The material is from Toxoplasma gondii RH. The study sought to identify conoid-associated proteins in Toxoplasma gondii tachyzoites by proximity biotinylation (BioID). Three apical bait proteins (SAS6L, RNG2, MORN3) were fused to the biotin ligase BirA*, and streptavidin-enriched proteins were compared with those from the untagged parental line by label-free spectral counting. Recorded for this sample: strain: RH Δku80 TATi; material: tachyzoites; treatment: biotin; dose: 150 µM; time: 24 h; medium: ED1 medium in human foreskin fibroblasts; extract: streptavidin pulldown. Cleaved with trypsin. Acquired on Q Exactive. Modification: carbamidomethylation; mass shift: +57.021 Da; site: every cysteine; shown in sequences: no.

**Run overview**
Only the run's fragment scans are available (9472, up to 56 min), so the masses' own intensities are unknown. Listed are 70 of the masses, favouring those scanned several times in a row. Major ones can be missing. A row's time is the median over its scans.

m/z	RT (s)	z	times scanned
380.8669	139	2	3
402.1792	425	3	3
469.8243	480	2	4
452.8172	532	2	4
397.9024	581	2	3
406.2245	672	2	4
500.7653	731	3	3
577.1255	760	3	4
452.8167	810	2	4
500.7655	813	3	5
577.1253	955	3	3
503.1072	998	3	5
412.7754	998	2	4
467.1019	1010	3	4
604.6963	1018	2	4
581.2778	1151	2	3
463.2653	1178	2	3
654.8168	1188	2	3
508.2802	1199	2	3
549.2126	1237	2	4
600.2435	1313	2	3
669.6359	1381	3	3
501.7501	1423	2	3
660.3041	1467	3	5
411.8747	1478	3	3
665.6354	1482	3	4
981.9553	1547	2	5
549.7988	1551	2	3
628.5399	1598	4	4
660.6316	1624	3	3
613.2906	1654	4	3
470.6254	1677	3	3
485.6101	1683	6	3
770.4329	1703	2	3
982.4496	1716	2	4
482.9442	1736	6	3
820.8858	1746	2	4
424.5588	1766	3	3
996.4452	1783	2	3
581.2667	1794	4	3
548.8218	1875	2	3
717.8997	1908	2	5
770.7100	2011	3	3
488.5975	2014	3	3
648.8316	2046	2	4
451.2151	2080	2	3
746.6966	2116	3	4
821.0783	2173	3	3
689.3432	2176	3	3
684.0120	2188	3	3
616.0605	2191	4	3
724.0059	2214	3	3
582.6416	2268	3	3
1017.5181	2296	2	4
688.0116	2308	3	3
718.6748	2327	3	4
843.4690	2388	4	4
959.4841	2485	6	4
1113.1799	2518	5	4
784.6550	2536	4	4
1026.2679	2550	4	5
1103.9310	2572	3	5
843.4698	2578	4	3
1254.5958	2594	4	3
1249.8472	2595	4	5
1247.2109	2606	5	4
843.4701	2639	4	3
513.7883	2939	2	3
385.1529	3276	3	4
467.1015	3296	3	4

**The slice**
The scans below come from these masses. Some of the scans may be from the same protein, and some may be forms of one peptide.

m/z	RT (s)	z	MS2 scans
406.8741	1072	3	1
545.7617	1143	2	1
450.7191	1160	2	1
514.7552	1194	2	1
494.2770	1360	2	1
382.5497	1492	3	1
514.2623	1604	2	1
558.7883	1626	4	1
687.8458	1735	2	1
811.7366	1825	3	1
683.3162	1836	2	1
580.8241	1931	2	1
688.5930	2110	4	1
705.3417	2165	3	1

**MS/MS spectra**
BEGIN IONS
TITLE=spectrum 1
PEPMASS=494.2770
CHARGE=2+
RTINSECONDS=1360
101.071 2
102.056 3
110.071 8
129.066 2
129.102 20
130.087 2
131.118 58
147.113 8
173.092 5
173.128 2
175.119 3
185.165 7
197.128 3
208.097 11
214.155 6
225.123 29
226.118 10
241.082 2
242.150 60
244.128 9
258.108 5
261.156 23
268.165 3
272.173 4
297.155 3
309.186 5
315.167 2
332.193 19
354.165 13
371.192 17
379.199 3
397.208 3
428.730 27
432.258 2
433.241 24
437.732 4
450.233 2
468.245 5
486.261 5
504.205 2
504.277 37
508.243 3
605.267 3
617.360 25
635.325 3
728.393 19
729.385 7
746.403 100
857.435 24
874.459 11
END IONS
Ranking:
1. LQELATANK [99%]
Peak assignments: 746.40: y7; 242.15: b2; 504.28: y5; 225.12: b2-NH3; 428.73: y8-H2O++; 617.36: y6; 433.24: y4; 857.44: y8-NH3; 261.16: y2; 129.10: y1-H2O; 332.19: y3; 728.39: y7-H2O; 371.19: b3; 354.17: b3-NH3; 874.46: y8; 244.13: y2-NH3; 147.11: y1; 214.16: a2; 258.11: internal-QE; 173.09: internal-AT; 486.26: y5-H2O; 309.19: y6++; 437.73: y8++; 102.06: Imm-E; 130.09: y1-NH3; 315.17: y3-NH3; 101.07: Imm-Q

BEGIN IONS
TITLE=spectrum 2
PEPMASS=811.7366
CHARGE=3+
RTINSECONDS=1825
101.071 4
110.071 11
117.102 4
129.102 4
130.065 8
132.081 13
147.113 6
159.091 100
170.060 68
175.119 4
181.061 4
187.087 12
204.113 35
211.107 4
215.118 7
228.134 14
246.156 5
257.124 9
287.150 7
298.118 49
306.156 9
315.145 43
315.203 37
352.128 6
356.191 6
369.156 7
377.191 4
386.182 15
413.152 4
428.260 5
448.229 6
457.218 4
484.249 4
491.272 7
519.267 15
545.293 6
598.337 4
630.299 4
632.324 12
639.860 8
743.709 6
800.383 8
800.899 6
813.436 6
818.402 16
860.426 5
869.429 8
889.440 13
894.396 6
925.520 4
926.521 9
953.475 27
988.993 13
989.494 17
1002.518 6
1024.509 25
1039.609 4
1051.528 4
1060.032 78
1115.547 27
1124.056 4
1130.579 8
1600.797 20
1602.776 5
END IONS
Ranking:
1. WQAAAPAHPNTSAGALAWSTEPAK [99%]
Peak assignments: 159.09: Imm-W; 1060.03: y22++; 298.12: b2-NH3; 315.15: b2; 315.20: y3; 953.48: y19++; 1115.55: y23-NH3++; 1024.51: y21++; 1600.80: y16; 989.49: y20++ M+1; 818.40: y7; 386.18: b3; 889.44: y8; 988.99: y20++; 632.32: y6; 110.07: Imm-H; 306.16: internal-PAH; 869.43: y17++; 1130.58: y11; 287.15: a2; 369.16: b3-NH3; 1002.52: y9; 800.90: y16++; 147.11: y1; 545.29: y5; 860.43: y17-H2O++; 101.07: Imm-Q; 1124.06: y23++; 129.10: y1-H2O; 377.19: internal-APAH; 1051.53: y22-NH3++; 457.22: b4

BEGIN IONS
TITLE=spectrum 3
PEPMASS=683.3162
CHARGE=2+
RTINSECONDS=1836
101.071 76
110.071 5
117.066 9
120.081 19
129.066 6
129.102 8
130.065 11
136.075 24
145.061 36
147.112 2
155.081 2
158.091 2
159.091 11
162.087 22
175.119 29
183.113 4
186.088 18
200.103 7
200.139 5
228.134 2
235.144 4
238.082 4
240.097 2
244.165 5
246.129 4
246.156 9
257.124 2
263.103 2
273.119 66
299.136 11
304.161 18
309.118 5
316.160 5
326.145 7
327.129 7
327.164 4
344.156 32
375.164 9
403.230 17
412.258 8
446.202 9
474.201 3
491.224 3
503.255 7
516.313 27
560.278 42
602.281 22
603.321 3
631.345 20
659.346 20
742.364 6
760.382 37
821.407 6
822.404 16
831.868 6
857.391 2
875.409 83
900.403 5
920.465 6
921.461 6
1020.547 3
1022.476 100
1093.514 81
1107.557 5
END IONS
Ranking:
1. SGQAFDEDLVER [99%]
Peak assignments: 1022.48: y8; 875.41: y7; 1093.51: y9; 101.07: Imm-Q; 273.12: b3; 760.38: y6; 145.06: b2; 344.16: b4; 175.12: y1; 516.31: y4; 602.28: y10-H2O++; 631.35: y5; 120.08: Imm-F; 186.09: internal-GQ; 304.16: y2; 403.23: y3; 117.07: a2; 200.10: internal-QA; 327.13: b4-NH3; 326.15: b4-H2O; 316.16: a4; 474.20: b5-NH3; 491.22: b5; 263.10: internal-FD; 158.09: y1-NH3; 257.12: internal-GQA; 857.39: y7-H2O

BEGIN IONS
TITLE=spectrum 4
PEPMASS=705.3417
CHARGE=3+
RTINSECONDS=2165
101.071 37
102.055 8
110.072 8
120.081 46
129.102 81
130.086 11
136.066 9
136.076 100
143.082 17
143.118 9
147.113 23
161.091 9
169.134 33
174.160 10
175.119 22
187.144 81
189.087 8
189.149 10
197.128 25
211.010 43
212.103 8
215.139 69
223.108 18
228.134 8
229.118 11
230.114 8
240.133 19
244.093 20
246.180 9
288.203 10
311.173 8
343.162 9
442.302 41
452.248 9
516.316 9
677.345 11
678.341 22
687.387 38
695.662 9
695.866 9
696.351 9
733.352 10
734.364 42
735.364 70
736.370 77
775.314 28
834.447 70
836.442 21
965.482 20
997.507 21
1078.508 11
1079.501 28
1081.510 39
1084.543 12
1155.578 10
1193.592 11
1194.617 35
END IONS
Ranking:
1. STSQQNEIAASYFMNPVVK [99%]
Peak assignments: 136.08: Imm-Y; 129.10: y1-H2O; 834.45: y7; 120.08: Imm-F; 442.30: y4; 687.39: y6; 101.07: Imm-Q; 775.31: b7; 147.11: y1; 997.51: y8; 1084.54: y9; 130.09: y1-NH3; 1155.58: y10; 246.18: y2; 161.09: a2; 311.17: internal-NPV; 212.10: internal-AAS-H2O; 230.11: internal-AAS; 102.06: Imm-E; 189.09: b2

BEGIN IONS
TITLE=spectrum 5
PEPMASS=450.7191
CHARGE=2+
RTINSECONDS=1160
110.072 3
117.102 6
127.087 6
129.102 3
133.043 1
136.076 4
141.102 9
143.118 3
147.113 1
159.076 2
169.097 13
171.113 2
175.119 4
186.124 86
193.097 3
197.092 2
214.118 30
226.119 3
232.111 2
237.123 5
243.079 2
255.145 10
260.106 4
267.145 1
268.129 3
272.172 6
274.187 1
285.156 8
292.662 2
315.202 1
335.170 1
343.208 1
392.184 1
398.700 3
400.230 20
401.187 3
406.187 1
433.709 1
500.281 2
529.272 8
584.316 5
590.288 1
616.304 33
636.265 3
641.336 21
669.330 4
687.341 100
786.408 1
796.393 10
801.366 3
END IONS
Ranking:
1. VCGPSQPR [99%]
Peak assignments: 641.34: y6; 400.23: y3; 255.15: y2-NH3; 272.17: y2; 584.32: y5; 260.11: b2; 175.12: y1; 801.37: y7; 401.19: y7++; 232.11: a2; 292.66: y5++; 133.04: Imm-C(cam); 392.18: y7-H2O++

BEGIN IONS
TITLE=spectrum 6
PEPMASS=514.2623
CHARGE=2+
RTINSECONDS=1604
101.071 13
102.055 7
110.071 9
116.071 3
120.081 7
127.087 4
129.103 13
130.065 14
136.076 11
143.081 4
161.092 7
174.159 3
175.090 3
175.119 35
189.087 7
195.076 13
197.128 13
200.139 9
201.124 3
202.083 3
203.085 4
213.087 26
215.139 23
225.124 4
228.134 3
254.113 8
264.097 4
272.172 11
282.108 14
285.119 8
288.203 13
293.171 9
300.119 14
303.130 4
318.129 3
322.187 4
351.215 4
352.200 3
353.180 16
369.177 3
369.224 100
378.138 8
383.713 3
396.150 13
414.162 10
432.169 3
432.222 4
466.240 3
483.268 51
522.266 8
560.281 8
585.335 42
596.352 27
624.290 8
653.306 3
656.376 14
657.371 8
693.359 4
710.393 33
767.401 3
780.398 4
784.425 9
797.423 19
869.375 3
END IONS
Ranking:
1. (+42.01)-STSNINPPR [99%]
Peak assignments: 369.22: y3; 483.27: y4; 175.12: y1; 710.39: y6; 596.35: y5; 213.09: b2-H2O; 797.42: y7; 300.12: b3-H2O; 272.17: y2; 414.16: b4-H2O; 200.14: internal-NI-CO; 285.12: internal-TSN-H2O; 189.09: internal-TS; 161.09: internal-TS-CO; 102.06: a1; 351.22: y3-H2O; 780.40: y7-NH3; 303.13: internal-TSN; 352.20: y3-NH3; 228.13: internal-NI; 432.17: b4; 466.24: y4-NH3; 202.08: internal-SN; 318.13: b3

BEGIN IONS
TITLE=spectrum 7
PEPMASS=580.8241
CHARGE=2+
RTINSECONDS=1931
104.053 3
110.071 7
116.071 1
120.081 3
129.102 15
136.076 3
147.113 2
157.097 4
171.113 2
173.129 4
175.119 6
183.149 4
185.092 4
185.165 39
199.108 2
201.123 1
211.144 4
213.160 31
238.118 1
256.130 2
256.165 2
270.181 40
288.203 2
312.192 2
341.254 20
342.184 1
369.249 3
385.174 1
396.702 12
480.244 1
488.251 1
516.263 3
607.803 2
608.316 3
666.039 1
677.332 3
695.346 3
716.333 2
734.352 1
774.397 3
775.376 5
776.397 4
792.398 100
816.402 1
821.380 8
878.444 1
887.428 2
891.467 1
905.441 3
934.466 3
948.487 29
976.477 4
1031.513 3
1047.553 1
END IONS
Ranking:
1. LVGVPSFNATR [99%]
Peak assignments: 792.40: y7; 270.18: b3; 185.17: a2; 213.16: b2; 948.49: y9; 341.25: a4; 129.10: internal-VG-CO; 396.70: y7++; 175.12: y1; 775.38: y7-NH3; 157.10: internal-VG; 677.33: y6-H2O; 608.32: y5; 695.35: y6; 120.08: Imm-F; 369.25: b4; 256.17: internal-VGV; 891.47: y8; 1047.55: y10
Likely interfering peptide: SPAEVIEEMR [z=2] - 185.09: b2; 256.13: b3; 385.17: b4; 776.40: y6; 905.44: y7; 976.48: y8

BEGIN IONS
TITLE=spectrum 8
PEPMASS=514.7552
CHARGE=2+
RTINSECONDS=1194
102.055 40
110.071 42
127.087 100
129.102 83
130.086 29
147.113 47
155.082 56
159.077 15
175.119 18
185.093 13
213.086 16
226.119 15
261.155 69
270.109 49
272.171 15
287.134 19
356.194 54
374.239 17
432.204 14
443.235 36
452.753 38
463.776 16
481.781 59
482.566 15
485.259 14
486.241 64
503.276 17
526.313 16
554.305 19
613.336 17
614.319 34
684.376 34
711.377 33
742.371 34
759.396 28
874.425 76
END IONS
Ranking:
1. GPDQQELNK [99%]
Peak assignments: 127.09: a2; 129.10: y1-H2O; 874.43: y7; 261.16: y2; 486.24: y8++; 155.08: b2; 270.11: b3; 147.11: y1; 102.06: Imm-E; 742.37: y6-NH3; 614.32: y5-NH3; 130.09: y1-NH3; 759.40: y6; 503.28: y4; 374.24: y3; 613.34: y5-H2O; 213.09: internal-PD; 185.09: internal-PD-CO

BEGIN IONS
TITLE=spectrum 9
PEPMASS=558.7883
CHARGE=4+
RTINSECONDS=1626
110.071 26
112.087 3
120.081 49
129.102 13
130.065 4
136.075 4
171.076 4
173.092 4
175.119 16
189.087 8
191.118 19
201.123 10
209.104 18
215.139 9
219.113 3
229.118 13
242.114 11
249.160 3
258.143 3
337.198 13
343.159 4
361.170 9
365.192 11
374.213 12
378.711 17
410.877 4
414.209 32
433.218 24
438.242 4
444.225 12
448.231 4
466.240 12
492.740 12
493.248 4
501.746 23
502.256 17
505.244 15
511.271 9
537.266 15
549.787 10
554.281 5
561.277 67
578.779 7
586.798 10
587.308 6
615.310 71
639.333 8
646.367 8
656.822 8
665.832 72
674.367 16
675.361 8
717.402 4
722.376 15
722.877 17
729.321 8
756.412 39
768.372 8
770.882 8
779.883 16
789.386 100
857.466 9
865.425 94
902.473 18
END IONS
Ranking:
1. RQEFLDLTGVAHPEQHAQR [99%]
Peak assignments: 789.39: b6; 865.43: y7; 665.83: y12++; 615.31: y11++; 561.28: b4; 120.08: Imm-F; 414.21: b3; 110.07: Imm-H; 433.22: y7++; 501.75: y8++; 902.47: b7; 209.10: internal-AH; 722.88: y13++ M+1; 779.88: y14++; 175.12: y1; 674.37: b5; 722.38: y13++; 537.27: y9++; 229.12: internal-LD; 492.74: y8-H2O++; 374.21: y3; 444.23: y12+++; 365.19: internal-GVAH; 586.80: y10++; 201.12: internal-LD-CO; 215.14: internal-LT; 511.27: y4; 639.33: y5; 768.37: y6; 656.82: y12-H2O++; 646.37: a5; 770.88: y14-H2O++; 554.28: p-H2O++++; 258.14: internal-TGV; 112.09: Imm-R-NH3

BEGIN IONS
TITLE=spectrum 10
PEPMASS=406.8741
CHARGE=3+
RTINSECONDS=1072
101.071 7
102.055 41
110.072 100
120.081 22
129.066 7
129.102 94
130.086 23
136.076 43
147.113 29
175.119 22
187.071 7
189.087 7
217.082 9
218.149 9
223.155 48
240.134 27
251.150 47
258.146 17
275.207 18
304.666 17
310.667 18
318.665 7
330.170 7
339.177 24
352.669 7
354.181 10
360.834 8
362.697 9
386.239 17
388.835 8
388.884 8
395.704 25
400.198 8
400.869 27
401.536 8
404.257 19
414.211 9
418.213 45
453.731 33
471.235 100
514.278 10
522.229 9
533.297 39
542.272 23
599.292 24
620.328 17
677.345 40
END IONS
Ranking:
1. HLYGAGSEEKK [99%]
Peak assignments: 110.07: Imm-H; 471.24: b4; 129.10: y1-H2O; 223.16: a2; 251.15: b2; 136.08: Imm-Y; 102.06: Imm-E; 677.35: y6; 533.30: y4; 147.11: y1; 400.87: p-H2O+++; 599.29: b6; 339.18: y6++; 542.27: b5; 130.09: y1-NH3; 275.21: y2; 310.67: y5++; 386.24: y3-H2O; 620.33: y5; 258.15: y4-H2O++; 514.28: a5; 217.08: internal-SE; 414.21: b3; 330.17: y6-H2O++; 189.09: internal-SE-CO; 129.07: internal-GA; 101.07: internal-GA-CO

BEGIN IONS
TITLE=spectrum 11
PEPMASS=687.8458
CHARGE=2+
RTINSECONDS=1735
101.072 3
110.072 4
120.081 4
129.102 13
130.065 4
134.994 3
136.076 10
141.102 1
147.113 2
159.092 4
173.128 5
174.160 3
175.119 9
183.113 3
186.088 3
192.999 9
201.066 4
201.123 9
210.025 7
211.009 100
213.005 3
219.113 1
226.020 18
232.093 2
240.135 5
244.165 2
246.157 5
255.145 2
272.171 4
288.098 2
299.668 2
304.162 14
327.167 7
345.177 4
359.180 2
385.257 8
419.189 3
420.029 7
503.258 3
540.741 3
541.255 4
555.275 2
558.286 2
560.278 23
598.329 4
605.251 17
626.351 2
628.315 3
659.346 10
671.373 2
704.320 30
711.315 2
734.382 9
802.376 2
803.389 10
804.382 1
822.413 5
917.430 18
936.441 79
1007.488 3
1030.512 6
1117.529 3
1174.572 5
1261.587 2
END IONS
Ranking:
1. LSGSLNVVGEDER [99%]
Peak assignments: 704.32: y6; 917.43: y8; 605.25: y5; 304.16: y2; 803.39: y7; 201.12: b2; 175.12: y1; 327.17: b4-H2O; 1030.51: y9; 1174.57: y11; 173.13: a2; 240.14: b3-H2O; 345.18: b4; 419.19: y3; 183.11: b2-H2O; 232.09: internal-SGS; 555.28: b6-NH3; 671.37: b7

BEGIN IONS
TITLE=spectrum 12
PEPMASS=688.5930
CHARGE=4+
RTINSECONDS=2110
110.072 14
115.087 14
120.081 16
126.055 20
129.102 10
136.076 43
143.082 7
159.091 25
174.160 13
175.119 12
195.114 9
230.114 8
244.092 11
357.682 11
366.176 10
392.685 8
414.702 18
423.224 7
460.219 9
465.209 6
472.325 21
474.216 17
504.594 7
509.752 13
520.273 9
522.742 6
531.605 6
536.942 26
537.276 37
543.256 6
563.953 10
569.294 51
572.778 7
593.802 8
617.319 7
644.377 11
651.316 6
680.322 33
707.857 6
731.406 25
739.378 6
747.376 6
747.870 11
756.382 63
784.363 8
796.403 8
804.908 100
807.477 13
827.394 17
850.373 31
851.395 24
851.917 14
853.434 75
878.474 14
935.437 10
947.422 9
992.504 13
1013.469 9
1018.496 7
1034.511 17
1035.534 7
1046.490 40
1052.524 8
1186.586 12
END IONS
Ranking:
1. GSYLEHYPVPPPLDGHNFSGDALLR [99%]
Peak assignments: 804.91: y15++; 853.43: y16++; 756.38: y14++; 569.29: y16+++; 136.08: Imm-Y; 1046.49: b9; 537.28: y15+++ M+1; 850.37: b7; 536.94: y15+++; 731.41: y7; 472.33: y4; 474.22: b8++; 120.08: Imm-F; 878.47: y8; 110.07: Imm-H; 175.12: y1; 1186.59: y11; 644.38: y6; 244.09: internal-GDA; 747.87: y14-NH3++; 520.27: internal-PPPLD; 195.11: internal-PP; 947.42: b8; 796.40: y15-NH3++; 593.80: y11++; 784.36: b22+++; 504.59: y14+++; 423.22: internal-PPLD; 1018.50: a9; 651.32: y12++; 747.38: y14-H2O++; 707.86: y13++; 543.26: internal-YLEH; 465.21: b8-H2O++
Likely interfering peptide: ESVIMHAGQVWFPDSAYK [z=3] - 680.32: y6; 827.39: y7; 1013.47: y8; 1052.52: b10

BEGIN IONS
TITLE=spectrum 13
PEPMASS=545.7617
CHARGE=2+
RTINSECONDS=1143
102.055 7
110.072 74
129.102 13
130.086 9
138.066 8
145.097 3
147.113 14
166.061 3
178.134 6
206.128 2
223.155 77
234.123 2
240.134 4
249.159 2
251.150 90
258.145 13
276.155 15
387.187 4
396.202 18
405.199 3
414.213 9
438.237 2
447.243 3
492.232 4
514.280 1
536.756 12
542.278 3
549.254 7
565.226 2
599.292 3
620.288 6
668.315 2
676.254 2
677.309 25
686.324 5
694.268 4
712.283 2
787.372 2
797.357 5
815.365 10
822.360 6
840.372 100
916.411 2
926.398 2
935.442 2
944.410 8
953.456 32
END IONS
Compared with scan 10, the neutral mass is about 128.09 Da lighter. Recurring here: scan 10's b2, b3, b6 and y1. Moved by the same mass: that scan's y4 to 405.20 (y3 here), y5 to 492.23 (y4 here), y6 to 549.25 (y5 here).
Ranking:
1. HLYGAGSEEK [99%]
Peak assignments: 840.37: y8; 251.15: b2; 223.16: a2; 110.07: Imm-H; 953.46: y9; 677.31: y7; 396.20: b3-H2O; 276.16: y2; 147.11: y1; 129.10: y1-H2O; 258.15: y2-H2O; 536.76: p-H2O++; 815.37: b8; 414.21: b3; 130.09: y1-NH3; 944.41: b9; 102.06: Imm-E; 549.25: y5; 822.36: y8-H2O; 620.29: y6; 797.36: b8-H2O; 686.32: b7; 492.23: y4; 387.19: y3-H2O; 599.29: b6; 405.20: y3; 668.32: b7-H2O; 787.37: a8; 935.44: y9-H2O; 916.41: a9; 926.40: b9-H2O

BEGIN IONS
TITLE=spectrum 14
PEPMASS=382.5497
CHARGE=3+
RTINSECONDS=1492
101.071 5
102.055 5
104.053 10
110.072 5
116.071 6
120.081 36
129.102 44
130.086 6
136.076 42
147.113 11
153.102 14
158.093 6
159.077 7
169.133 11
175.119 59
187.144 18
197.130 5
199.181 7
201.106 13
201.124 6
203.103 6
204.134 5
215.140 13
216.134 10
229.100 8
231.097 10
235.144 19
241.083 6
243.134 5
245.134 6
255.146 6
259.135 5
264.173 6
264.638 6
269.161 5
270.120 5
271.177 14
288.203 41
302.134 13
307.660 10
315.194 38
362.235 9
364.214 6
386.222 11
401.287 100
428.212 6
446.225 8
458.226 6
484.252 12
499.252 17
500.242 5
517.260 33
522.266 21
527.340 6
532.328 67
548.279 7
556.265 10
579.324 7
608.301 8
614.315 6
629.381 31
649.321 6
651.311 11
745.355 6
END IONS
Ranking:
1. SKTEAPMILR [95%]
Peak assignments: 401.29: y3; 532.33: y4; 175.12: y1; 288.20: y2; 315.19: y5++; 517.26: b5; 629.38: y5; 499.25: b5-H2O; 271.18: y2-NH3; 302.13: internal-TEA; 201.11: internal-PM-CO; 216.13: b2; 231.10: internal-TE; 104.05: Imm-M; 307.66: b6++; 229.10: internal-PM; 446.23: b4; 614.32: b6; 158.09: y1-NH3; 428.21: b4-H2O; 203.10: internal-TE-CO; 245.13: internal-MI; 745.36: b7; 102.06: Imm-E; 259.14: b5++

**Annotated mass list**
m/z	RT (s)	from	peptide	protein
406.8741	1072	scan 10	HLYGAGSEEKK	very-long-chain (3R)-3-hydroxyacyl-CoA dehydratase (B6K8J7)
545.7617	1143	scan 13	HLYGAGSEEK	very-long-chain (3R)-3-hydroxyacyl-CoA dehydratase (B6K8J7)
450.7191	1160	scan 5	VCGPSQPR	Uncharacterized protein (B9PJ52)
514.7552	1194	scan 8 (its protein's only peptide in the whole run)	GPDQQELNK	Poly(A) RNA export protein, putative (B9PIC9) (rests on one peptide)
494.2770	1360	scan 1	LQELATANK	Dihydrolipoamide acetyltransferase component of pyruvate dehydrogenase complex (V4Z729)
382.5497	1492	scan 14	SKTEAPMILR	very-long-chain (3R)-3-hydroxyacyl-CoA dehydratase (B6K8J7)
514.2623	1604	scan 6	(+42.01)-STSNINPPR	Inner membrane complex protein 19 (A0A7J6JTW4)
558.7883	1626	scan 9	RQEFLDLTGVAHPEQHAQR	Inner membrane complex protein 19 (A0A7J6JTW4)
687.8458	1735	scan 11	LSGSLNVVGEDER	Uncharacterized protein (B9PJ52)
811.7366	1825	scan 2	WQAAAPAHPNTSAGALAWSTEPAK	Inner membrane complex protein 19 (A0A7J6JTW4)
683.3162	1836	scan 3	SGQAFDEDLVER	Dihydrolipoamide acetyltransferase component of pyruvate dehydrogenase complex (V4Z729)
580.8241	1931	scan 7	LVGVPSFNATR	Inner membrane complex protein 19 (A0A7J6JTW4)
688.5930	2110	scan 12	GSYLEHYPVPPPLDGHNFSGDALLR	Inner membrane complex protein 19 (A0A7J6JTW4)
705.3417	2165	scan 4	STSQQNEIAASYFMNPVVK	Inner membrane complex protein 19 (A0A7J6JTW4)

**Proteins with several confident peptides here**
- Scans 1 and 3: 2 peptides of Dihydrolipoamide acetyltransferase component of pyruvate dehydrogenase complex (TGVEG_319920, V4Z729). These scans cover residues 557-565 and 616-627 of its 669 residues.
- Scans 2, 4, 6, 7, 9 and 12: 6 peptides of Inner membrane complex protein 19 (TGRH88_059410, A0A7J6JTW4). These scans cover residues 2-10, 22-40, 123-157, 204-222 and 227-251 of its 380 residues.
- Scans 5 and 11: 2 peptides of Uncharacterized protein (BN1205_100650, B9PJ52). These scans cover residues 199-206 and 416-428 of its 460 residues.
- Scans 10, 13 and 14: 3 peptides of very-long-chain (3R)-3-hydroxyacyl-CoA dehydratase (BN1205_095400, B6K8J7). These scans cover residues 173-182 and 262-272 of its 274 residues.